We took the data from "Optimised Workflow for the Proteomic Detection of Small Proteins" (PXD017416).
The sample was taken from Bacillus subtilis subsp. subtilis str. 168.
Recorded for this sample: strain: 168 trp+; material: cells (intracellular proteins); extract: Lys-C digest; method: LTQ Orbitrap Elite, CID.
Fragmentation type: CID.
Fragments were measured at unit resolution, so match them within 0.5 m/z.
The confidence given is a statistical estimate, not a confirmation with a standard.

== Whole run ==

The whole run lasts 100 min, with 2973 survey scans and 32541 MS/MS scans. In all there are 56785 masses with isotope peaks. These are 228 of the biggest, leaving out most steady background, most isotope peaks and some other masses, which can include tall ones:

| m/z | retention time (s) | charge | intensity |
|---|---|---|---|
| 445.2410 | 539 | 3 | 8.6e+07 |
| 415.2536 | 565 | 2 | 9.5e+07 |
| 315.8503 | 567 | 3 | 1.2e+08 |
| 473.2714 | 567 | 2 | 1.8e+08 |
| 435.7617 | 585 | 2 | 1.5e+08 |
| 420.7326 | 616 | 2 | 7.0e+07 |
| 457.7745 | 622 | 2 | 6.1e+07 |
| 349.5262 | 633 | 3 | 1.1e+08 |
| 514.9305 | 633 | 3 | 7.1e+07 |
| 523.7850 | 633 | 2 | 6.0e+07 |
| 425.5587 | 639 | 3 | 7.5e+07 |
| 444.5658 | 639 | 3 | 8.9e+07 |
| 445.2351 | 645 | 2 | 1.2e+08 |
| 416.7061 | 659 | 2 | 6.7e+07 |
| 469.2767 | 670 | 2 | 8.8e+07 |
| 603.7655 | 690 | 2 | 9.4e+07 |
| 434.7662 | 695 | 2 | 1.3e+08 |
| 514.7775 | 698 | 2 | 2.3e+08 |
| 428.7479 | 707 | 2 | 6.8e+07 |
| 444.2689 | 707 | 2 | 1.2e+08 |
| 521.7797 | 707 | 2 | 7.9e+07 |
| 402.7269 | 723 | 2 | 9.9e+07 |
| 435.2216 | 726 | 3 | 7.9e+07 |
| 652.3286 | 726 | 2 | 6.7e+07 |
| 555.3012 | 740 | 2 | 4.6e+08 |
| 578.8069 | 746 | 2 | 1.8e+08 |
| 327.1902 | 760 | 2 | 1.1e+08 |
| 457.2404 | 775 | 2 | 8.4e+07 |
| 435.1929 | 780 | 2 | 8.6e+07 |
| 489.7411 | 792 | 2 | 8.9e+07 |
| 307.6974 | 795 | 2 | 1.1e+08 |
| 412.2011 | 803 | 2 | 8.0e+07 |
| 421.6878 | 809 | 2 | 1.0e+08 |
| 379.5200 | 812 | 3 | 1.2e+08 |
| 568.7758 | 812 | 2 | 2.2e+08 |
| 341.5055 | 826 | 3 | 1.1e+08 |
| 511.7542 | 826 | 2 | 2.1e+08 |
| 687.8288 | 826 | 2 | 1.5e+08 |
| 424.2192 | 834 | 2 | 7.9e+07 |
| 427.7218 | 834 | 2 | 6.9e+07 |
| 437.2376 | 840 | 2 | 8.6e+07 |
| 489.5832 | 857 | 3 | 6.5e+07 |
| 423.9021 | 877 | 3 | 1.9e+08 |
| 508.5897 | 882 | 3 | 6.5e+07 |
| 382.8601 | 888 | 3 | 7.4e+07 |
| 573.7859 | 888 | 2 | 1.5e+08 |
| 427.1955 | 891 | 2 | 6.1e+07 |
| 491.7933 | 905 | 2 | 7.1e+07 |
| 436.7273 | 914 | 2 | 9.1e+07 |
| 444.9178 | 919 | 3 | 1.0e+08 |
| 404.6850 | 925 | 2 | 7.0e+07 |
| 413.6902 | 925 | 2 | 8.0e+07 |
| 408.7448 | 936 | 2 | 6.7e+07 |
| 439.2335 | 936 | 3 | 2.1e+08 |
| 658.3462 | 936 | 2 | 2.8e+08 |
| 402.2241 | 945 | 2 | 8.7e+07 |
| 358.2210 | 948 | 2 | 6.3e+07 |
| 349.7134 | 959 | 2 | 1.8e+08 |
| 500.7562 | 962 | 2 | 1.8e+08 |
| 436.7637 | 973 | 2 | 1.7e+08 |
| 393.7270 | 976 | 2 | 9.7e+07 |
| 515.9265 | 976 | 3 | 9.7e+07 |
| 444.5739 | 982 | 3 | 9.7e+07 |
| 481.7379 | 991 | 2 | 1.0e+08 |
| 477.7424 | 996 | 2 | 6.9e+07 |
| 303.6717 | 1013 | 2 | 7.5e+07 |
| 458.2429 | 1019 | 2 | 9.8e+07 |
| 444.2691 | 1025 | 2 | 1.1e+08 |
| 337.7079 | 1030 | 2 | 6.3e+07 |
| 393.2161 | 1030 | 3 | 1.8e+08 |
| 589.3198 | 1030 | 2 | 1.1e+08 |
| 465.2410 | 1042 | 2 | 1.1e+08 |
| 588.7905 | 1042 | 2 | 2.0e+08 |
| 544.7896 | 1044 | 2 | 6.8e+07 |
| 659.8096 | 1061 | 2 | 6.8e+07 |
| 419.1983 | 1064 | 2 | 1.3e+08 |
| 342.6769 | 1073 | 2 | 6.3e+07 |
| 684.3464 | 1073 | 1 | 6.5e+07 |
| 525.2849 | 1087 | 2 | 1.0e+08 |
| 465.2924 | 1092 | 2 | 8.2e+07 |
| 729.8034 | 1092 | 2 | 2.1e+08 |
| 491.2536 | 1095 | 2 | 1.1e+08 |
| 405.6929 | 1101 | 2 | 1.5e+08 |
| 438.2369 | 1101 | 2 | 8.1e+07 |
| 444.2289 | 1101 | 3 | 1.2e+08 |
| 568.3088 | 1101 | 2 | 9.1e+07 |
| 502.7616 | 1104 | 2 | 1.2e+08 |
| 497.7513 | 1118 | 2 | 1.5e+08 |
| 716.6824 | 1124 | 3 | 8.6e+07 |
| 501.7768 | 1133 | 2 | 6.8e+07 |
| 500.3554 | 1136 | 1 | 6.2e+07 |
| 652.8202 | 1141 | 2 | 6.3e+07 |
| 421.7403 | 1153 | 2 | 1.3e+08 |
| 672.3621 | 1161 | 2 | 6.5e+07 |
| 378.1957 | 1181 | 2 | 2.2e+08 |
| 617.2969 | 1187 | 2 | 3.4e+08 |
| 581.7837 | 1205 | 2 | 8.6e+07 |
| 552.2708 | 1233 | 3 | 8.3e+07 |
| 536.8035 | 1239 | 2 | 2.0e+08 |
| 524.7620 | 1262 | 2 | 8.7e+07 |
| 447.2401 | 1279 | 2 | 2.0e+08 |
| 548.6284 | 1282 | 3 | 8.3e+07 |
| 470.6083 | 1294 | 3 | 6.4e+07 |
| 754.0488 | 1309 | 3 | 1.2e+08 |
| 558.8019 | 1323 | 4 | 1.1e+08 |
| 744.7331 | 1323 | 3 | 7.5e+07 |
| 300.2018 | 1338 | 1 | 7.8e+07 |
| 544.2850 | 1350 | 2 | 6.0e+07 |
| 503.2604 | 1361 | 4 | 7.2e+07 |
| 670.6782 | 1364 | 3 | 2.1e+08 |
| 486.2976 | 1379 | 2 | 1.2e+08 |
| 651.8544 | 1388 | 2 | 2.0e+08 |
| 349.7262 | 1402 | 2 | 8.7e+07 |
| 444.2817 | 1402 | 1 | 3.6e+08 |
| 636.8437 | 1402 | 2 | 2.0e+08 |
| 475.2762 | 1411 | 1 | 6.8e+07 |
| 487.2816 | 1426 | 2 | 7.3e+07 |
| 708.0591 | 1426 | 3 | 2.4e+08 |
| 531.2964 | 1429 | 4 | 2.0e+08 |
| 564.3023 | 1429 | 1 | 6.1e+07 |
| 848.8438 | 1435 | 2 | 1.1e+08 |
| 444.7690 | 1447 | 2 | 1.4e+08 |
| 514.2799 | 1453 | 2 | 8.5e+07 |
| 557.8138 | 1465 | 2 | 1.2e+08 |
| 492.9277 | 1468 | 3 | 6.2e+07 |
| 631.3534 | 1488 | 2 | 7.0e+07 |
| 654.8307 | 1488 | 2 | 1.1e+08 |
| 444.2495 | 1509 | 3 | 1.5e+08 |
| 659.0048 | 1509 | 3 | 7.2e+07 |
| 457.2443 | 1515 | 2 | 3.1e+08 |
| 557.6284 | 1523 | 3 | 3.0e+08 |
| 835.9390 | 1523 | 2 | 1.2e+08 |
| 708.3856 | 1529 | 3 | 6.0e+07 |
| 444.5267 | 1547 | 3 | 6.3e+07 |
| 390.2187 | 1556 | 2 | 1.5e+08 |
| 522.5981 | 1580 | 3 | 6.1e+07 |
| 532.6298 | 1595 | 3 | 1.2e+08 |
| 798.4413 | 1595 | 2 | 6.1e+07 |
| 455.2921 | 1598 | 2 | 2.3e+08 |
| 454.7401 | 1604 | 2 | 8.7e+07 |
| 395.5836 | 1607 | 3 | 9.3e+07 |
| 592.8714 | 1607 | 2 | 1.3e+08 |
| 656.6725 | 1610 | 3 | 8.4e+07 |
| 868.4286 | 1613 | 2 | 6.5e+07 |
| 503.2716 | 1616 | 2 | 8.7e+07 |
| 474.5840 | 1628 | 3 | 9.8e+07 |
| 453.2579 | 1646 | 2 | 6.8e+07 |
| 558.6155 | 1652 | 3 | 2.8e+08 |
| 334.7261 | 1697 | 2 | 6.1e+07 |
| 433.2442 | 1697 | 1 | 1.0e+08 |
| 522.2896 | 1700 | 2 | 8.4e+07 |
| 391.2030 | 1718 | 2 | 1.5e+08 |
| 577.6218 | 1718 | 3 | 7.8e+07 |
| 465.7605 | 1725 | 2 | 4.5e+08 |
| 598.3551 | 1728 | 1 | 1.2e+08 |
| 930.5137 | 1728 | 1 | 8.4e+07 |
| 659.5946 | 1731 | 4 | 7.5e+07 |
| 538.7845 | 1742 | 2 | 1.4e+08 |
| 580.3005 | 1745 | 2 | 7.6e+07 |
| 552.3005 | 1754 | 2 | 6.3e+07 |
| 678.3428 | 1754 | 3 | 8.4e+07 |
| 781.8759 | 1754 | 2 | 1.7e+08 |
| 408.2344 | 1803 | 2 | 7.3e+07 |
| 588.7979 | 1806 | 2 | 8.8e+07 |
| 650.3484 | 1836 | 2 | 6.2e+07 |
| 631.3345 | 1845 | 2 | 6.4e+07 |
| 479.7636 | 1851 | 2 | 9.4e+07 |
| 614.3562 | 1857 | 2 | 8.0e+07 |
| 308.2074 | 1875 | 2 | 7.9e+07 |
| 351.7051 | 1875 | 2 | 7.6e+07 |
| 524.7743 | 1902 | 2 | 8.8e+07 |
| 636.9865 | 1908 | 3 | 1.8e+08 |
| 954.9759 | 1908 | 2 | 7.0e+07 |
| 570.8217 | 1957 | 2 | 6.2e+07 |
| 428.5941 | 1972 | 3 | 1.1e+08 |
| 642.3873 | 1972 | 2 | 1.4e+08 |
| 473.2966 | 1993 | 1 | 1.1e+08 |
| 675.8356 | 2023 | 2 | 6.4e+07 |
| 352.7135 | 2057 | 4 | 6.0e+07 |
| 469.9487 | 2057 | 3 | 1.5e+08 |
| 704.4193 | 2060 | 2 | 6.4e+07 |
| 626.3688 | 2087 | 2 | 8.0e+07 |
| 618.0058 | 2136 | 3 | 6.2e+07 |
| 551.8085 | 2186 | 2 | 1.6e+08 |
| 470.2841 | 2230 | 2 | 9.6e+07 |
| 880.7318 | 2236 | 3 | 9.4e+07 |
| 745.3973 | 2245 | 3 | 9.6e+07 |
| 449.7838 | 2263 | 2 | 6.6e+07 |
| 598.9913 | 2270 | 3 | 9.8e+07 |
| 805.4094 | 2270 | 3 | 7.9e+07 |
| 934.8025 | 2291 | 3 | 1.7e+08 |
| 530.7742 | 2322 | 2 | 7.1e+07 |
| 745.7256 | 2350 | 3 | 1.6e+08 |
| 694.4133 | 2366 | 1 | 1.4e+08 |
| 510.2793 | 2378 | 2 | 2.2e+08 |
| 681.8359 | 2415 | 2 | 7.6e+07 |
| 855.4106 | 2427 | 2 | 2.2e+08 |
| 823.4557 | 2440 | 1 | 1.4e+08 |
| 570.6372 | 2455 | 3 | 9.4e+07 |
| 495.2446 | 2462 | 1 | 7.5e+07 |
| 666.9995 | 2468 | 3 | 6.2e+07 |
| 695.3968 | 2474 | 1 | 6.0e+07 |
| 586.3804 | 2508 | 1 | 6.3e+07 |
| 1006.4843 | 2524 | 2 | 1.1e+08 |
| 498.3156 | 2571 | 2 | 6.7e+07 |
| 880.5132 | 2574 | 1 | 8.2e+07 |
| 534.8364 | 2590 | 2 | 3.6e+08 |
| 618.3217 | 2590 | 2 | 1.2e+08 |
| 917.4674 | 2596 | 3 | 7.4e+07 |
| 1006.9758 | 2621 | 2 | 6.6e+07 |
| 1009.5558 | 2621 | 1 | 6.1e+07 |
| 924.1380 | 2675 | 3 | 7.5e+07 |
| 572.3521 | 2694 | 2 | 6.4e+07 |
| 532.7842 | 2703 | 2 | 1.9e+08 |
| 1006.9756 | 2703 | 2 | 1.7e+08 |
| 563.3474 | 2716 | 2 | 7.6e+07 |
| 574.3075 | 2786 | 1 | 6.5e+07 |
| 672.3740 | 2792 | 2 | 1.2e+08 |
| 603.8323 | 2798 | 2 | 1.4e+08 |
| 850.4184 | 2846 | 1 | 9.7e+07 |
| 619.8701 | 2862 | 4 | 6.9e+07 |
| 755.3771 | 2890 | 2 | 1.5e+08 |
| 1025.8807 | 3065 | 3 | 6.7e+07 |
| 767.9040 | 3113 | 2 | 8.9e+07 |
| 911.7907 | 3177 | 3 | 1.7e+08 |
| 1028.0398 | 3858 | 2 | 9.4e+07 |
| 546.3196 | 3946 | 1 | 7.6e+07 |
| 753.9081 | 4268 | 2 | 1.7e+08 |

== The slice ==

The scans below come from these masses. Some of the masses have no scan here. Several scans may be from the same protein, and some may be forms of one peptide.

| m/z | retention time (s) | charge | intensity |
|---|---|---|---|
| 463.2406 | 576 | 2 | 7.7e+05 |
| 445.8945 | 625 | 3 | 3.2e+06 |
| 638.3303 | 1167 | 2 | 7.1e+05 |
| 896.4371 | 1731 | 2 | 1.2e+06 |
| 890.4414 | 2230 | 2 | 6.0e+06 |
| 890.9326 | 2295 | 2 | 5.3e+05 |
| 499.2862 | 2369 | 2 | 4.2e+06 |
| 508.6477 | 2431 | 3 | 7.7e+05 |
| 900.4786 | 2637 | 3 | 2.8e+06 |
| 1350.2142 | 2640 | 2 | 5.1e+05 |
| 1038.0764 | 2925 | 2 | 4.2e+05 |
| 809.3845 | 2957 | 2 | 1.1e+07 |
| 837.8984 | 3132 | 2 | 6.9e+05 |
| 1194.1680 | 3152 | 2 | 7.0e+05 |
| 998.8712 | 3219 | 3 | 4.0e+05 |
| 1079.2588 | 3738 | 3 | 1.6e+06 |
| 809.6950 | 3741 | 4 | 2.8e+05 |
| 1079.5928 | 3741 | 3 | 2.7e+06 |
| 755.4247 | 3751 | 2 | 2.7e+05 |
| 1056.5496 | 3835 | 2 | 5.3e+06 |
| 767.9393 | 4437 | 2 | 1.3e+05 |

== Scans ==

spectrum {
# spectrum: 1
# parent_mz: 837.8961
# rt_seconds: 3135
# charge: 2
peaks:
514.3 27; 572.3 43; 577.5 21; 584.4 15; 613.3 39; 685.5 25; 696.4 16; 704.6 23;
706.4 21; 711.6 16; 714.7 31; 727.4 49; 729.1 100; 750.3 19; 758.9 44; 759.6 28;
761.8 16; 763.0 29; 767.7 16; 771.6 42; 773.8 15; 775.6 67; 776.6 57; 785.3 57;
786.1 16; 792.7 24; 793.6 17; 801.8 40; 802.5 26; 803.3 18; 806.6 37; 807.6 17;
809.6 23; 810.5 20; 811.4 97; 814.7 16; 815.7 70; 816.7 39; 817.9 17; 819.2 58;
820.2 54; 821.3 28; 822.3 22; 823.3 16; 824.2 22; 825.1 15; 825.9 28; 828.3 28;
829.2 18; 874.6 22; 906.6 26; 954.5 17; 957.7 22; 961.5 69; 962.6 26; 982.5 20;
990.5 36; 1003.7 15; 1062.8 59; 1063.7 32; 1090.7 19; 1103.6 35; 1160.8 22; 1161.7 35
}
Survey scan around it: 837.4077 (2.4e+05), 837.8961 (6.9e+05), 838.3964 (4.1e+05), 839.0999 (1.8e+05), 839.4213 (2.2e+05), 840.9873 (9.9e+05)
Rank 1: [Carbamidomethyl]-TPEEVTEFLSEHIS
Certainty: 85%
From: Thioredoxin-like protein YdbP (ydbP, P96611)
Assignments:
ion	m/z
b4	514.3
y5	572.3
b5	613.3
y6	685.5
b6-H2O	696.4
b12²⁺	729.1
y13²⁺	758.9
y8	961.5
y8 iso1	962.6
b8	990.5
y9	1062.8
y9 iso1	1063.7
b9	1103.6
y10	1161.7

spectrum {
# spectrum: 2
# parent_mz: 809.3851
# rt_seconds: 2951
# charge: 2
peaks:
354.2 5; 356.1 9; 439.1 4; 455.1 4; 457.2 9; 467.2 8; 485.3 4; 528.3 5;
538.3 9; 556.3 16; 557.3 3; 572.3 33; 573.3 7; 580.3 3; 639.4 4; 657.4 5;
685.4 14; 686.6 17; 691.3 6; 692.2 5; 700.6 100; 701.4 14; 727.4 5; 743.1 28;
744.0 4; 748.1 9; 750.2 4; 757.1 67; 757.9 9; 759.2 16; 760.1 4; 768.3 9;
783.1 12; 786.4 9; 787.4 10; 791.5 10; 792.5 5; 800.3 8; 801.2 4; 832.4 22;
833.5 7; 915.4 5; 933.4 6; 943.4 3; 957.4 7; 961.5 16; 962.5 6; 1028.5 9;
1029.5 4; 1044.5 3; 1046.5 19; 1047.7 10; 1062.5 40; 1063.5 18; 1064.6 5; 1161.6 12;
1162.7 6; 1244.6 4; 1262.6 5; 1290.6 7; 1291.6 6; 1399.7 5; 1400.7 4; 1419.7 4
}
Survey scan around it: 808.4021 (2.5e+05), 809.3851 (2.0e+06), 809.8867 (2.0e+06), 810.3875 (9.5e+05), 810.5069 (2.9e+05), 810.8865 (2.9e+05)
Relative to scan 1, the neutral mass is about 57.02 Da lighter. The peaks in common include that scan's y5, y6, y8, y9, y10 and y13²⁺. Shifted by that mass, divided by the ion's charge: that scan's b4 to 457.2, b5 to 556.3, b8 to 933.4, b9 to 1046.5, b12²⁺ to 700.6.
Rank 1: TPEEVTEFLSEHIS
Certainty: 99%
From: Thioredoxin-like protein YdbP (ydbP, P96611)
Assignments:
ion	m/z
y3	356.1
b4-H2O	439.1
b4	457.2
y4-H2O	467.2
y4	485.3
a5	528.3
b5-H2O	538.3
b5	556.3
b5 iso1	557.3
y5	572.3
y5 iso1	573.3
b6-H2O	639.4
b6	657.4
y6	685.4
b12²⁺	700.6
b13²⁺	757.1
y13²⁺	759.2
b7-H2O	768.3
b7	786.4
parent-H2O²⁺	800.3
y7	832.4
y7 iso1	833.5
b8-H2O	915.4
b8	933.4
y8-H2O	943.4
y8	961.5
y8 iso1	962.5
b9-H2O	1028.5
b9-H2O iso1	1029.5
y9-H2O	1044.5
b9	1046.5
b9 iso1	1047.7
y9	1062.5
y9 iso1	1063.5
y10	1161.6
y10 iso1	1162.7
b11-H2O	1244.6
b11	1262.6
y11	1290.6
y11 iso1	1291.6
b12	1399.7
b12 iso1	1400.7
y12	1419.7

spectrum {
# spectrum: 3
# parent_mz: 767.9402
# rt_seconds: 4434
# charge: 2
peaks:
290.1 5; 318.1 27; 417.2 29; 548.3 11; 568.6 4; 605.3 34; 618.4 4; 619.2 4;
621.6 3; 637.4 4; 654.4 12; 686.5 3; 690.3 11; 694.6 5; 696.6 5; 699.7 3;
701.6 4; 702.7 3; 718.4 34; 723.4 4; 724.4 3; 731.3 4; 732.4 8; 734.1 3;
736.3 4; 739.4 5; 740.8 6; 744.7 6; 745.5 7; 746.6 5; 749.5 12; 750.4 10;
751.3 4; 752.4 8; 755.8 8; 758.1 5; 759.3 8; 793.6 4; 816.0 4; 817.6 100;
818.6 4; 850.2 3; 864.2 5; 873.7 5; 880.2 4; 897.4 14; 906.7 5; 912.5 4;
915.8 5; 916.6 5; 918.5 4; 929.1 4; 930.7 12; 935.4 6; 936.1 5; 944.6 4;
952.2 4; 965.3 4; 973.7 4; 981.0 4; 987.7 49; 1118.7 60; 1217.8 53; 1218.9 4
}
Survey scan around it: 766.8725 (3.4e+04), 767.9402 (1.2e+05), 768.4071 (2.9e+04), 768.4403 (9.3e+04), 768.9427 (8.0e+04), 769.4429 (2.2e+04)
Rank 1: [Delta:H(2)C(2)]-YQVMGIPSLLIFK
Certainty: 35%
From: Thioredoxin-like protein YdbP (ydbP, P96611), if the peptide is right
Assignments:
ion	m/z
a2	290.1
b2	318.1
b3	417.2
b4	548.3
b5	605.3
a6	690.3
b6	718.4
y7	817.6
y7 iso1	818.6
y8	930.7
y9	987.7
y10	1118.7
y11	1217.8
y11 iso1	1218.9

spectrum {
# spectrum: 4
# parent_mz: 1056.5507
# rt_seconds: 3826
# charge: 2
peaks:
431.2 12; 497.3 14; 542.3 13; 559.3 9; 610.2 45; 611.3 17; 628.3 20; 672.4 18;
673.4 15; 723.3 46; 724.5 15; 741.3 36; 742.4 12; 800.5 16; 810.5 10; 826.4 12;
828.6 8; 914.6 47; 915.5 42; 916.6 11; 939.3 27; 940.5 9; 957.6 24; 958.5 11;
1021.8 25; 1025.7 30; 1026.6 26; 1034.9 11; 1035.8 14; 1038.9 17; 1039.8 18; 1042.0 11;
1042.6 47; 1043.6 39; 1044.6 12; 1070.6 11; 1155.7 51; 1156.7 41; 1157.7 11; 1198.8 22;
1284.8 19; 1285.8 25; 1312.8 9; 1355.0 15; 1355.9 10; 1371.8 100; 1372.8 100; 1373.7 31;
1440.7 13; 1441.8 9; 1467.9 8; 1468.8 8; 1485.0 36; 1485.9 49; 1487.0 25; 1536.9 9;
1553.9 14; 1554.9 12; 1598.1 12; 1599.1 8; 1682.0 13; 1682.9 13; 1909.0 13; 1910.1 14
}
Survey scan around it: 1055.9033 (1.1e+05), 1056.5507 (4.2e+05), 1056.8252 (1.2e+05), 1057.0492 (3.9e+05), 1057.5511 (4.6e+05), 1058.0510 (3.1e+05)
Rank 1: not identified

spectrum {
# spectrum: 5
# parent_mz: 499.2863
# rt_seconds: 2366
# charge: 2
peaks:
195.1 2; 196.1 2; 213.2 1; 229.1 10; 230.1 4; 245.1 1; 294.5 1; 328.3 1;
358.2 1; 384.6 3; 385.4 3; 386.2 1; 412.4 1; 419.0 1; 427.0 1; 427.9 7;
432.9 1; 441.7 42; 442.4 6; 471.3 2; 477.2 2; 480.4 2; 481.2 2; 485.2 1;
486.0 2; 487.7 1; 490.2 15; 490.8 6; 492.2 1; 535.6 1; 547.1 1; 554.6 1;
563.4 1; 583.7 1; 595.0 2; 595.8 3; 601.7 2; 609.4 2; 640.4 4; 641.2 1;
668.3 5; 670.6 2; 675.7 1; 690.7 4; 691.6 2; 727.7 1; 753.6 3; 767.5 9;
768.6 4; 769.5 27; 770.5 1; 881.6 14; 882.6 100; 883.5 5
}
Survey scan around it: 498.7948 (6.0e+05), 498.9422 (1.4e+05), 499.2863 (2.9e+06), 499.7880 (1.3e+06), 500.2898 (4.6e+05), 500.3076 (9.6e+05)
Rank 1: unassigned

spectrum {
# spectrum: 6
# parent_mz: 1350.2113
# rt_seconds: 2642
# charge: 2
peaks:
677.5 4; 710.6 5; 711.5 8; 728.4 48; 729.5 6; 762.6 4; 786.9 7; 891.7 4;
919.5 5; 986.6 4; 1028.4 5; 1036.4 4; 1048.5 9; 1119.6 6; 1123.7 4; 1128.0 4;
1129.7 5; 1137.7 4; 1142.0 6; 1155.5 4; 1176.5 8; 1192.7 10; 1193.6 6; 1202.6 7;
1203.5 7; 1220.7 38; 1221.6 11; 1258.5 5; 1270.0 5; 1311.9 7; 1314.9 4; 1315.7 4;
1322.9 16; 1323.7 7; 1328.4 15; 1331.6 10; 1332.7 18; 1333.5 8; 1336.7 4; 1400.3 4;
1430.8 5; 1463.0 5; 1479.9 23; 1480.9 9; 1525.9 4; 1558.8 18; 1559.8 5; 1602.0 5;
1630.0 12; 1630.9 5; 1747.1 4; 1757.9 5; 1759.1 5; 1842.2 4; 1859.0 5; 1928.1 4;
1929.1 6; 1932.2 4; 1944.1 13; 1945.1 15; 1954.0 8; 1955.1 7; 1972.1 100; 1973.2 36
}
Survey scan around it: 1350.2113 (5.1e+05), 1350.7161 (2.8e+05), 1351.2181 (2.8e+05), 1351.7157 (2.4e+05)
Rank 1: AINRMGFEEATPIQAQTIPLGLSNK
Certainty: 99%
From: DEAD-box ATP-dependent RNA helicase CshA (cshA, P96614)
Assignments:
ion	m/z
y7-H2O	710.6
y7-NH3	711.5
y7	728.4
y7 iso1	729.5
a7	762.6
b8	919.5
b9	1048.5
b10	1119.6
y11-H2O	1123.7
a11	1192.7
b11-H2O	1202.6
b11	1220.7
b11 iso1	1221.6
y24²⁺	1314.9
b13	1430.8
y14-NH3	1463.0
y14	1479.9
y14 iso1	1480.9
b14	1558.8
b14 iso1	1559.8
a15	1602.0
b15	1630.0
b15 iso1	1630.9
b16	1757.9
b17	1859.0
a18	1944.1
b18-H2O	1954.0
b18	1972.1
b18 iso1	1973.2

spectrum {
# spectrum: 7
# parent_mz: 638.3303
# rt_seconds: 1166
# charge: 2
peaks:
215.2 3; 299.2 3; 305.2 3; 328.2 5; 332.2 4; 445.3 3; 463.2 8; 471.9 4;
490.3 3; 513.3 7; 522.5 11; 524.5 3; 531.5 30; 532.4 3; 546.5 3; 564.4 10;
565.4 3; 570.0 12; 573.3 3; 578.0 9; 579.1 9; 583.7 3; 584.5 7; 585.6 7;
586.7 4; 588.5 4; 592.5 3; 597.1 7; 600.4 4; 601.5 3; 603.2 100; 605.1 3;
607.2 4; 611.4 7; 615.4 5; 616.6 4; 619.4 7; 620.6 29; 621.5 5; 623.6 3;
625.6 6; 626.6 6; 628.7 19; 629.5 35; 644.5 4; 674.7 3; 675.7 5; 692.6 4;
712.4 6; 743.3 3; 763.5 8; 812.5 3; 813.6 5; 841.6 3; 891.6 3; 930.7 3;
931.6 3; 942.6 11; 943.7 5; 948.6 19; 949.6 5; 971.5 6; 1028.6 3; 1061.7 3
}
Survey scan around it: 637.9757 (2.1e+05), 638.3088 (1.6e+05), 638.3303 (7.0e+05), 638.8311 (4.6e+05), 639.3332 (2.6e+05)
Rank 1: DVIGQAQTGTGKT
Certainty: 99%
From: DEAD-box ATP-dependent RNA helicase CshA (cshA, P96614)
Assignments:
ion	m/z
b2	215.2
y3	305.2
b3	328.2
y5-H2O	445.3
y5	463.2
b5	513.3
y11-H2O²⁺	522.5
y11²⁺	531.5
y6	564.4
y6 iso1	565.4
b12-H2O²⁺	570.0
b6	584.5
parent-H2O²⁺	629.5
y7	692.6
b7	712.4
y8	763.5
b8	813.6
y9	891.6
y10	948.6
y10 iso1	949.6
b10	971.5
b11	1028.6
y11	1061.7

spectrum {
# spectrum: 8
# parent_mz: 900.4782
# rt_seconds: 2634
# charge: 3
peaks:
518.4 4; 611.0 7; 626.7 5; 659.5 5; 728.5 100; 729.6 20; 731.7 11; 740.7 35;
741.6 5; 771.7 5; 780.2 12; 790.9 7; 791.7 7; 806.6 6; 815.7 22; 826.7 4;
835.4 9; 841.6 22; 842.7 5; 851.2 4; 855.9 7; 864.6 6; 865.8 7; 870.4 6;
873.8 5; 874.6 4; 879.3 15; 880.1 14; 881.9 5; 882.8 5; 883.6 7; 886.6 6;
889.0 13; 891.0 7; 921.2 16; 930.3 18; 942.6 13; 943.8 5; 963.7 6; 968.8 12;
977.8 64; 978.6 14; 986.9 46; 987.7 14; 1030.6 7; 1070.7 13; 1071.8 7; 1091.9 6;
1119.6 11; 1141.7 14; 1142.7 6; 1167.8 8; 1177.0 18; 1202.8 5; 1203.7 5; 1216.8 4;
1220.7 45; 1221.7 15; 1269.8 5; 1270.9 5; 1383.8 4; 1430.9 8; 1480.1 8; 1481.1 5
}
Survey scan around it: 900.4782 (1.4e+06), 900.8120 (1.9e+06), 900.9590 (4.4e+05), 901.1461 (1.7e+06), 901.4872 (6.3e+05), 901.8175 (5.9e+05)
The same neutral mass as scan 6, at another charge and at about the same time. The peaks in common include scan 6's b10, b11, b13, y7 and y14.
Rank 1: AINRMGFEEATPIQAQTIPLGLSNK
Certainty: 99%
From: DEAD-box ATP-dependent RNA helicase CshA (cshA, P96614)
Assignments:
ion	m/z
y5	518.4
b11²⁺	611.0
b12²⁺	659.5
y7	728.5
y7 iso1	729.6
y14-H2O²⁺	731.7
y14²⁺	740.7
b14²⁺	780.2
b15²⁺	815.7
y16²⁺	826.7
y8	841.6
y8 iso1	842.7
b16²⁺	879.3
b17-H2O²⁺	921.2
b17²⁺	930.3
y9	942.6
b18-H2O²⁺	977.8
b18²⁺	986.9
b9-H2O	1030.6
y10	1070.7
y10 iso1	1071.8
b10	1119.6
y11	1141.7
y11 iso1	1142.7
b22²⁺	1177.0
b11	1220.7
b11 iso1	1221.7
y12	1269.8
y12 iso1	1270.9
b13	1430.9
y14	1480.1
y14 iso1	1481.1

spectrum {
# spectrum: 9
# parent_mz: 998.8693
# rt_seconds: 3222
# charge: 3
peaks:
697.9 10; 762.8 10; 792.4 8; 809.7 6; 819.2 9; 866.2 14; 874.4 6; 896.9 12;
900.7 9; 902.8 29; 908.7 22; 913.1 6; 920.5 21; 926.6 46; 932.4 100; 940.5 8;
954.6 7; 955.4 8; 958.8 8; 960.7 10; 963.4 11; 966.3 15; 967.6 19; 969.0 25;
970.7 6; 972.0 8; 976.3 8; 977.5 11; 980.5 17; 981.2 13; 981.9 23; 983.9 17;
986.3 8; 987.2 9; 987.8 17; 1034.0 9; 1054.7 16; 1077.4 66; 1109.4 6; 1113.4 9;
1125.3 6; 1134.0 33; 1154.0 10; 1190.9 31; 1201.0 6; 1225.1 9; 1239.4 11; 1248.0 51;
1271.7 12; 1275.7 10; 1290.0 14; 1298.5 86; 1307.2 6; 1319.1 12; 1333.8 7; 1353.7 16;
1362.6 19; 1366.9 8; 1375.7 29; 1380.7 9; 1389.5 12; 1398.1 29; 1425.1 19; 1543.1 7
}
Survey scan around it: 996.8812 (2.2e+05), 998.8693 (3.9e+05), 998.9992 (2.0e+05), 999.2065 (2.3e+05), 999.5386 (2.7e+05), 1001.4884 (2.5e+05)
Rank 1: SIAQTNNLSEHYLEQLVSPLRNAGLVK
Certainty: 99%
From: HTH-type transcriptional regulator CymR (cymR, O34527)
Assignments:
ion	m/z
y13²⁺	697.9
y14²⁺	762.8
y15²⁺	819.2
y16²⁺	900.7
y24³⁺	908.7
y25³⁺	932.4
y9	967.6
y17²⁺	969.0
y18²⁺	1034.0
y10	1054.7
y19²⁺	1077.4
y20²⁺	1134.0
y21²⁺	1190.9
y22²⁺	1248.0
b23²⁺ or y23-NH3²⁺	1290.0
y23²⁺	1298.5
b24²⁺	1319.1
y24²⁺	1362.6
b25²⁺	1375.7
y25²⁺	1398.1
b26²⁺	1425.1

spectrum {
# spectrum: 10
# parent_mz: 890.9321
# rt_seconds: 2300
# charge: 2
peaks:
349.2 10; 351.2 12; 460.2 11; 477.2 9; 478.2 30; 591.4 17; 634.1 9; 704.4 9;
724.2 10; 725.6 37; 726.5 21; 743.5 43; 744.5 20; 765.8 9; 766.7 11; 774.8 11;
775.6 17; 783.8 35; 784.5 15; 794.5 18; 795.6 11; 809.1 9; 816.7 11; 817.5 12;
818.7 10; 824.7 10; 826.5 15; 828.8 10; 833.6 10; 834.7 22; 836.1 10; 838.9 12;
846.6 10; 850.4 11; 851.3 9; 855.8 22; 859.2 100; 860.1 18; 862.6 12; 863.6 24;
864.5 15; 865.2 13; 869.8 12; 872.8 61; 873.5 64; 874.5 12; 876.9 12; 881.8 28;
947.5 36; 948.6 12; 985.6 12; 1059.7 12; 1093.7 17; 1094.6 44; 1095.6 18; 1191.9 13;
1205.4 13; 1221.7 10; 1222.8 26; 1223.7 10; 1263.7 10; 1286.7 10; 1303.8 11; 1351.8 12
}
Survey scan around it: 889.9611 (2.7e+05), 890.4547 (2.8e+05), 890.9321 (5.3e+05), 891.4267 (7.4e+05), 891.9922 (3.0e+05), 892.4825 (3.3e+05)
Rank 1: ITTNEQFNELIQ[Deamidated]SDK
Certainty: 98%
From: Thioredoxin-like protein YdbP (ydbP, P96611)
Assignments:
ion	m/z
y3	349.2
y4-H2O	460.2
y4	478.2
y5	591.4
y6	704.4
y13²⁺	783.8
y7	833.6
y14²⁺	834.7
y8	947.5
y9	1094.6
y9 iso1	1095.6
y10	1222.8
y10 iso1	1223.7
b11-NH3	1286.7
b11	1303.8
y11	1351.8

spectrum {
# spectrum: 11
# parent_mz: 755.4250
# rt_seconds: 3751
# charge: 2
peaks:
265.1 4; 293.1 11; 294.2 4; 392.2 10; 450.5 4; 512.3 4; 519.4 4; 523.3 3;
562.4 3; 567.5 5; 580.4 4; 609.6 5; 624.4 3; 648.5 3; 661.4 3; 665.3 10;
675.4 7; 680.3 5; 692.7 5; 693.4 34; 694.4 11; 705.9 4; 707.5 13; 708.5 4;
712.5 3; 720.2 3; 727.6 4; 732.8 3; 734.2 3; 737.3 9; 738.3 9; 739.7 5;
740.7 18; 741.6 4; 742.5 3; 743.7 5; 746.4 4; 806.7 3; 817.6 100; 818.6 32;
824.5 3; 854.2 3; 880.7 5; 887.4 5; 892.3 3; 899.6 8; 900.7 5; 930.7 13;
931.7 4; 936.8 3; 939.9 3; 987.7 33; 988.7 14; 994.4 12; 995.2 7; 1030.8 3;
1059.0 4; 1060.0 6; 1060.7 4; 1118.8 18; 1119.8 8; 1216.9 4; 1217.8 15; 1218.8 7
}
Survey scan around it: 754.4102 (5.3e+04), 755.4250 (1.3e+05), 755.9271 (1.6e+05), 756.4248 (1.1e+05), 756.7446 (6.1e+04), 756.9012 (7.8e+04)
Rank 1: YQ[Deamidated]VMGIPSLLIFK
Certainty: 98%
From: Thioredoxin-like protein YdbP (ydbP, P96611)
Assignments:
ion	m/z
a2	265.1
b2	293.1
b3	392.2
b4	523.3
b5-H2O	562.4
b5	580.4
b6-H2O	675.4
b6	693.4
b6 iso1	694.4
parent-H2O²⁺	746.4
y7	817.6
y7 iso1	818.6
y8	930.7
y8 iso1	931.7
y9	987.7
y9 iso1	988.7
y10	1118.8
y10 iso1	1119.8
y11	1217.8
y11 iso1	1218.8

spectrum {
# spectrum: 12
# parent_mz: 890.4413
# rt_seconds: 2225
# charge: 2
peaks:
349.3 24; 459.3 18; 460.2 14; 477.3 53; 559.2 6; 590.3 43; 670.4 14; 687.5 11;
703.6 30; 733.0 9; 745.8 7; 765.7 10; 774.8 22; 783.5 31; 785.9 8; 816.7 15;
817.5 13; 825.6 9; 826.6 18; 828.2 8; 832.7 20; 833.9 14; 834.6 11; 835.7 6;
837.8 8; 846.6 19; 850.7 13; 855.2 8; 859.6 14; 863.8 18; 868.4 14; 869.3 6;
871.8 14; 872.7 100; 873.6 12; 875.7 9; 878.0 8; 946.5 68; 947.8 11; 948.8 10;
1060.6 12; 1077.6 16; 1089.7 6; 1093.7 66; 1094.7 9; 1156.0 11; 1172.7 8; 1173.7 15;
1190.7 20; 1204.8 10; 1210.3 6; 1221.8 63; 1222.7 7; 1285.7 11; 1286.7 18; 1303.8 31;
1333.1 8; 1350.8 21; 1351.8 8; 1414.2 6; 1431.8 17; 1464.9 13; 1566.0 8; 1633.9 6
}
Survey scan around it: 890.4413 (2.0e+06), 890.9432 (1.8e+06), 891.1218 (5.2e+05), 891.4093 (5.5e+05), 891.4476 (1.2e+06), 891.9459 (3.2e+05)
Relative to scan 10, this peptide measures about 0.98 Da lighter. The peaks in common include scan 10's b11, y3 and y13²⁺.
Rank 1: ITTNEQFNELIQSDK
Certainty: 99%
From: Thioredoxin-like protein YdbP (ydbP, P96611)
Assignments:
ion	m/z
y3	349.3
y4-H2O	459.3
y4	477.3
b5	559.2
y5	590.3
b6-NH3	670.4
b6	687.5
y6	703.6
y12²⁺	733.0
y13²⁺	783.5
y7	832.7
b7	834.6
b7 iso1	835.7
y8	946.5
b9-NH3	1060.6
b9	1077.6
y9	1093.7
y9 iso1	1094.7
b10-H2O	1172.7
b10-NH3	1173.7
b10	1190.7
y10-NH3	1204.8
y10	1221.8
y10 iso1	1222.7
b11-NH3	1286.7
b11	1303.8
y11	1350.8
y11 iso1	1351.8
b12	1431.8
y12	1464.9
y13	1566.0
b14	1633.9

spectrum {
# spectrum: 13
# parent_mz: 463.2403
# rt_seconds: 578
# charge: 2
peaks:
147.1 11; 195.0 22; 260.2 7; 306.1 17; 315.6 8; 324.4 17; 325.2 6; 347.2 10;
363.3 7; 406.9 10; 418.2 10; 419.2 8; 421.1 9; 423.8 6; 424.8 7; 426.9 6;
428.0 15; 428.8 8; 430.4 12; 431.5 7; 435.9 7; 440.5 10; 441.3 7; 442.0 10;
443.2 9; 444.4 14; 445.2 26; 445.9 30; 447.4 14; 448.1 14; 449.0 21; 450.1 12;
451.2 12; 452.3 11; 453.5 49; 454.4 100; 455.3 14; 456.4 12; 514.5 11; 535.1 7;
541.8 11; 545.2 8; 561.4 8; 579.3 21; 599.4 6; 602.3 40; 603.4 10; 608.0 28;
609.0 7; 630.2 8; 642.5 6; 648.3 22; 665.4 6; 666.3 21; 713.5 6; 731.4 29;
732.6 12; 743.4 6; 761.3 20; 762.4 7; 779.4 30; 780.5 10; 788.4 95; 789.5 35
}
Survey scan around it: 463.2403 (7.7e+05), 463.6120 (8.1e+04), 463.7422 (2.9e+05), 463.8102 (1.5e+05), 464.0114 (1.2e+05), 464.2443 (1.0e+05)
Rank 1: HGEGPTSLK
Certainty: 99%
From: HTH-type transcriptional regulator CymR (cymR, O34527)
Assignments:
ion	m/z
y1	147.1
b2	195.0
y2	260.2
b3-H2O	306.1
y3	347.2
b4-H2O	363.3
parent-H2O²⁺	454.4
y5	545.2
b6-H2O	561.4
b6	579.3
y6	602.3
y6 iso1	603.4
b7-H2O	648.3
b7	666.3
y7-H2O	713.5
y7	731.4
y7 iso1	732.6
b8-H2O	761.3
b8	779.4
b8 iso1	780.5
y8	788.4
y8 iso1	789.5

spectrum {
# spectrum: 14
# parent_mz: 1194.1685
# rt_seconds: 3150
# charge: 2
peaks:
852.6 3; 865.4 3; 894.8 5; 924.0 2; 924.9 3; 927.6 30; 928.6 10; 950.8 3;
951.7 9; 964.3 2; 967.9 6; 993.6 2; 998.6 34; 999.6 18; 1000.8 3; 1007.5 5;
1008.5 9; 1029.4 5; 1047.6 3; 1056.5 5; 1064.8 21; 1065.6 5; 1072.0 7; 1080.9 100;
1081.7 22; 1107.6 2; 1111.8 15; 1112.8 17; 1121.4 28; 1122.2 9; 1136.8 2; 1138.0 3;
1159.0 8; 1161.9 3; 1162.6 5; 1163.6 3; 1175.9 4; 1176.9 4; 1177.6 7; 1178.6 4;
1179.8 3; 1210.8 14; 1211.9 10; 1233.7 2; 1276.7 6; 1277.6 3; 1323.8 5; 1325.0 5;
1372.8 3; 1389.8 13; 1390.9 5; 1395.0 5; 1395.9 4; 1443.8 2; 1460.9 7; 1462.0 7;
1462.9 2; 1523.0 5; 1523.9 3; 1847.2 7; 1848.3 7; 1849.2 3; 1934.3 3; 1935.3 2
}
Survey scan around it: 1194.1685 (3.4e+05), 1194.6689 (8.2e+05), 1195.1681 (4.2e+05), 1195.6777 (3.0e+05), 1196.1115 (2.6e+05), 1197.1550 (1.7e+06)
Rank 1: INPESPNIQAIVIAPTRELAIQ
Certainty: 99%
From: DEAD-box ATP-dependent RNA helicase CshA (cshA, P96614)
Assignments:
ion	m/z
b8	865.4
y8	927.6
y8 iso1	928.6
b9	993.6
y9	998.6
y9 iso1	999.6
b10-NH3	1047.6
b20²⁺	1064.8
y20²⁺	1080.9
y10	1111.8
b21²⁺	1121.4
b11	1177.6
b11 iso1	1178.6
y11	1210.8
y11 iso1	1211.9
b12	1276.7
b12 iso1	1277.6
y12	1323.8
y12 iso1	1325.0
b13-NH3	1372.8
b13	1389.8
b13 iso1	1390.9
y13	1395.0
y13 iso1	1395.9
b14-NH3	1443.8
b14	1460.9
b14 iso1	1462.0
y14	1523.0
y14 iso1	1523.9
y17	1847.2
y17 iso1	1848.3
y18	1934.3
y18 iso1	1935.3

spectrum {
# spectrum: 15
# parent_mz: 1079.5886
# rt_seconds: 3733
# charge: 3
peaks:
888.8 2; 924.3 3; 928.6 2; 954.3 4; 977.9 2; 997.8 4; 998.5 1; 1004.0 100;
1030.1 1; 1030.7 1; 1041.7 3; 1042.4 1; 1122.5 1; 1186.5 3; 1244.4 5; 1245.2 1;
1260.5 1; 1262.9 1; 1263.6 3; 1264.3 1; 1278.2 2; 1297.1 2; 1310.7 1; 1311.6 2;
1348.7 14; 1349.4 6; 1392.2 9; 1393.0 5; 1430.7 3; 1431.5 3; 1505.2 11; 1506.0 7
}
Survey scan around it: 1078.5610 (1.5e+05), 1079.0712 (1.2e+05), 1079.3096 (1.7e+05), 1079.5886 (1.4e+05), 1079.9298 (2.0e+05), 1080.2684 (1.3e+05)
Rank 1: INPESPNIQAIVIAPTRELAIQ[Deamidated]VSEELYK
Certainty: 30%
Other possibilities: INPESPNIQ[Deamidated]AIVIAPTRELAIQVSEELYK, probability 20%; INPESPN[Deamidated]IQAIVIAPTRELAIQVSEELYK, probability 15%
Localization is not certain.
From: DEAD-box ATP-dependent RNA helicase CshA (cshA, P96614), if the peptide is right
Assignments for the leading candidate:
ion	m/z
y27³⁺	1004.0
y24²⁺	1348.7
y25²⁺	1392.2
y27²⁺	1505.2

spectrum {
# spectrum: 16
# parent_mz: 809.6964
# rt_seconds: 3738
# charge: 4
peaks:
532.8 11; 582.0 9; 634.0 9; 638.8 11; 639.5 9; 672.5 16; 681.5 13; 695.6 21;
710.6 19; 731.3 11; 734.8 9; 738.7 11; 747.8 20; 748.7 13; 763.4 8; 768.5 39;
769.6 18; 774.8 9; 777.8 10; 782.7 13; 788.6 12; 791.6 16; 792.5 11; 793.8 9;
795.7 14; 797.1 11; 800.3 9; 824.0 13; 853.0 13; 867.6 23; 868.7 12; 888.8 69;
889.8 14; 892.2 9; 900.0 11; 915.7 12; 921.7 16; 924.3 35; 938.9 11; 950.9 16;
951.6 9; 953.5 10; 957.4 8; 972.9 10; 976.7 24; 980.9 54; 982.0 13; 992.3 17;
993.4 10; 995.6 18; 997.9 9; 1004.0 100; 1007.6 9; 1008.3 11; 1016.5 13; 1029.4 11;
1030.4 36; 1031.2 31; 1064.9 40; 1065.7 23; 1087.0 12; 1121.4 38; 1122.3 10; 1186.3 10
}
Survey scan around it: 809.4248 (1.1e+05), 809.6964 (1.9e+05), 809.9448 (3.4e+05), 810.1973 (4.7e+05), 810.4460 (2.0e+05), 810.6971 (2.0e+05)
Rank 1: INPESPNIQAIVIAPTRELAIQVSEELYK
Certainty: 99%
From: DEAD-box ATP-dependent RNA helicase CshA (cshA, P96614)
Assignments:
ion	m/z
y5	681.5
b14²⁺	731.3
y6	768.5
y6 iso1	769.6
y7	867.6
y7 iso1	868.7
y15²⁺	888.8
y16²⁺	924.3
b18²⁺	972.9
y17²⁺	980.9
y8	995.6
y27³⁺	1004.0
b19²⁺	1029.4
y18²⁺	1030.4
b20²⁺	1064.9
y19²⁺	1087.0
b21²⁺	1121.4
y21²⁺	1186.3

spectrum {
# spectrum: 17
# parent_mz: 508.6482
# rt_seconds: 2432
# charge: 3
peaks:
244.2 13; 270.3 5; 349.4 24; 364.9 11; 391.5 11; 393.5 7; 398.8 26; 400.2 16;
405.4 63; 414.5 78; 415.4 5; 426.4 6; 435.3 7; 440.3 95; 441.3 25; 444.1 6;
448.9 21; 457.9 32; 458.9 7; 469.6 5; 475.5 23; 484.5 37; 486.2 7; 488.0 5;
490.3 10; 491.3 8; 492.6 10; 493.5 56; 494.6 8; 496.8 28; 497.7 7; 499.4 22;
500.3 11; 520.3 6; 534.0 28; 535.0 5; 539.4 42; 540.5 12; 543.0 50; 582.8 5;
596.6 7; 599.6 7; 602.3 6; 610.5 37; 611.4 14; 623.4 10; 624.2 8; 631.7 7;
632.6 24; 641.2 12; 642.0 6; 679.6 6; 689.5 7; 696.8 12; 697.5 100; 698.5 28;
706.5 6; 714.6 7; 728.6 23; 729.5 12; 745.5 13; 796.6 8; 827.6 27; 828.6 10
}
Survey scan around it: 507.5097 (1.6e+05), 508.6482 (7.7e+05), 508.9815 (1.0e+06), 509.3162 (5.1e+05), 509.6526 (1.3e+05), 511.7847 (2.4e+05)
Rank 1: LFRLPTVSAVPVPK
Certainty: 99%
From: UPF0340 protein YwlG (ywlG, P39157)
Assignments:
ion	m/z
y2	244.2
y5²⁺	270.3
y7²⁺	349.4
b6²⁺	364.9
y8²⁺	398.8
b7-H2O²⁺	405.4
b7²⁺	414.5
y4	440.3
y4 iso1	441.3
b8²⁺	457.9
b9-H2O²⁺	484.5
b9²⁺	493.5
b10-H2O²⁺	534.0
y5	539.4
y5 iso1	540.5
b10²⁺	543.0
y6	610.5
y6 iso1	611.4
y12²⁺	632.6
b12²⁺	641.2
b13²⁺	689.5
y7	697.5
y7 iso1	698.5
b6	728.6
b6 iso1	729.5
y8	796.6
b7	827.6
b7 iso1	828.6

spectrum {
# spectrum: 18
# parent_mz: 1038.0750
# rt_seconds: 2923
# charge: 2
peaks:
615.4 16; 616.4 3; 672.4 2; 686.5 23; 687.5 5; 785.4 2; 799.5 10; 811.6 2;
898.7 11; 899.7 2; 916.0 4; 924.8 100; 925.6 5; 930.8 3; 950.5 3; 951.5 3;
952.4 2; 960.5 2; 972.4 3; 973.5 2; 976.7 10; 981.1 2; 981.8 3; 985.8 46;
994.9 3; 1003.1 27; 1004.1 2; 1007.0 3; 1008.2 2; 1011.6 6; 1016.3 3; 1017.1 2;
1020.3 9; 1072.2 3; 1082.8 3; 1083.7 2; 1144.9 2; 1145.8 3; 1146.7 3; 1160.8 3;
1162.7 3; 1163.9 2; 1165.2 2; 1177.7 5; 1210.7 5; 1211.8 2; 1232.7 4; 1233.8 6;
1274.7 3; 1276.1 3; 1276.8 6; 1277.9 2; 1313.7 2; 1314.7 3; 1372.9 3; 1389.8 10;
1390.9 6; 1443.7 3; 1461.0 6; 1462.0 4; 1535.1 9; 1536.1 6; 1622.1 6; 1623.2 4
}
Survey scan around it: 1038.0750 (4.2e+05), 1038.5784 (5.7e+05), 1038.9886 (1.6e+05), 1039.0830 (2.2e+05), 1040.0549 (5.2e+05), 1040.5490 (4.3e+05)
Against scan 14, this peptide measures about 312.19 Da lighter. Shared peaks include that scan's b11, b12, b13 and b14. Shifted by that mass: scan 14's y8 to 615.4 (y5 here), y9 to 686.5 (y6 here), y10 to 799.5 (y7 here), y11 to 898.7 (y8 here), y12 to 1011.6 (y9 here).
Rank 1: INPESPNIQAIVIAPTREL
Certainty: 99%
From: DEAD-box ATP-dependent RNA helicase CshA (cshA, P96614)
Assignments:
ion	m/z
y5	615.4
y5 iso1	616.4
y6	686.5
y6 iso1	687.5
y7	799.5
y8	898.7
y8 iso1	899.7
y17²⁺	924.8
b9-NH3	976.7
y9	1011.6
y10	1082.8
y10 iso1	1083.7
b11-NH3	1160.8
b11	1177.7
y11	1210.7
y11 iso1	1211.8
b12	1276.8
b12 iso1	1277.9
b13-NH3	1372.9
b13	1389.8
b13 iso1	1390.9
b14	1461.0
b14 iso1	1462.0
y14	1535.1
y14 iso1	1536.1
y15	1622.1
y15 iso1	1623.2

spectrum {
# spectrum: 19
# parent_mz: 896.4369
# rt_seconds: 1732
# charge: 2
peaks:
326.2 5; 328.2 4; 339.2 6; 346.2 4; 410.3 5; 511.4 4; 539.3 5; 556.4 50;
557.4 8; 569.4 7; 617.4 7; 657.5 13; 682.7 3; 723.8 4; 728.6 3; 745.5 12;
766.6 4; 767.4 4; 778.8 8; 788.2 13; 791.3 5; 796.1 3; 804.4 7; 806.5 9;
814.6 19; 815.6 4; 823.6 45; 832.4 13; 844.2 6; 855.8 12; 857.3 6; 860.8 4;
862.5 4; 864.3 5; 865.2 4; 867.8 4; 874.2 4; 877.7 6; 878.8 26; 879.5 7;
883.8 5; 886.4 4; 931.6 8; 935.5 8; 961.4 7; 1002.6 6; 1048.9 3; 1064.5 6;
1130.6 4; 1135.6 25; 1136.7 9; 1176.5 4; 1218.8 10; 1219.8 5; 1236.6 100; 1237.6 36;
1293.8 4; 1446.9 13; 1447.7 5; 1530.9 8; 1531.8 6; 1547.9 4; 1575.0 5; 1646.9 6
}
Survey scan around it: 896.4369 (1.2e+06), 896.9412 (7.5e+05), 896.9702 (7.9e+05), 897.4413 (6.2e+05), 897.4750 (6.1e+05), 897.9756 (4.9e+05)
Rank 1: AINRM[Oxidation]GFEEATPIQAQ
Certainty: 99%
From: DEAD-box ATP-dependent RNA helicase CshA (cshA, P96614)
Assignments:
ion	m/z
y3-H2O	328.2
y3	346.2
y5-NH3	539.3
y5	556.4
y5 iso1	557.4
y6	657.5
y7	728.6
b14²⁺	788.2
y14²⁺	804.4
b7	806.5
b15-H2O²⁺	814.6
b15²⁺	823.6
b8	935.5
b9	1064.5
b10	1135.6
b10 iso1	1136.7
b11-H2O	1218.8
b11-H2O iso1	1219.8
b11	1236.6
b11 iso1	1237.6
b13	1446.9
b13 iso1	1447.7
b14	1575.0

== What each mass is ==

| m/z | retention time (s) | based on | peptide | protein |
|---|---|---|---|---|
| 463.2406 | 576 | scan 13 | HGEGPTSLK | cymR |
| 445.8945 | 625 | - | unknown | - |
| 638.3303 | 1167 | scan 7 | DVIGQAQTGTGKT | cshA |
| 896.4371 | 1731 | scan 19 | AINRM[Oxidation]GFEEATPIQAQ | cshA |
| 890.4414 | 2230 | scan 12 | ITTNEQFNELIQSDK | ydbP |
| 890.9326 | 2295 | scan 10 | ITTNEQFNELIQ[Deamidated]SDK | ydbP |
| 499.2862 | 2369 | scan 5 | unknown | - |
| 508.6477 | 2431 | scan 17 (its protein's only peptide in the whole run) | LFRLPTVSAVPVPK | ywlG (rests on one peptide) |
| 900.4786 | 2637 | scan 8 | AINRMGFEEATPIQAQTIPLGLSNK | cshA |
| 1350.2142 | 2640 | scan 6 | AINRMGFEEATPIQAQTIPLGLSNK | cshA |
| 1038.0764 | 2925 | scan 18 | INPESPNIQAIVIAPTREL | cshA |
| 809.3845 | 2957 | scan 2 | TPEEVTEFLSEHIS | ydbP |
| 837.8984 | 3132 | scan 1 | [Carbamidomethyl]-TPEEVTEFLSEHIS | ydbP |
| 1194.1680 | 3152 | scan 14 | INPESPNIQAIVIAPTRELAIQ | cshA |
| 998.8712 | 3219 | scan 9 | SIAQTNNLSEHYLEQLVSPLRNAGLVK | cymR |
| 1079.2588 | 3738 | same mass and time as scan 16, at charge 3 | INPESPNIQAIVIAPTRELAIQVSEELYK | cshA |
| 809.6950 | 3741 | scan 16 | INPESPNIQAIVIAPTRELAIQVSEELYK | cshA |
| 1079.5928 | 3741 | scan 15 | INPESPNIQAIVIAPTRELAIQ[Deamidated]VSEELYK (only a guess) | cshA, if the peptide is right |
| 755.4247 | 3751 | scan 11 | YQ[Deamidated]VMGIPSLLIFK | ydbP |
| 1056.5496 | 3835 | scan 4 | unknown | - |
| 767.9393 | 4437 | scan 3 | [Delta:H(2)C(2)]-YQVMGIPSLLIFK (only a guess) | ydbP, if the peptide is right |

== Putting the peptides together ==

- Scans 1, 2, 10, 11 and 12: 3 peptides of Thioredoxin-like protein YdbP (ydbP, P96611). These scans cover residues 4-18, 66-78 and 93-106 of its 106 residues. Scan 3 may belong here too.
- Scans 6, 7, 8, 14, 16, 18 and 19: 6 peptides of DEAD-box ATP-dependent RNA helicase CshA (cshA, P96614). These scans cover residues 17-54 and 65-93 of its 494 residues. Scan 15 may belong here too.
- Scans 9 and 13: 2 peptides of HTH-type transcriptional regulator CymR (cymR, O34527). These scans cover residues 21-56 of its 138 residues.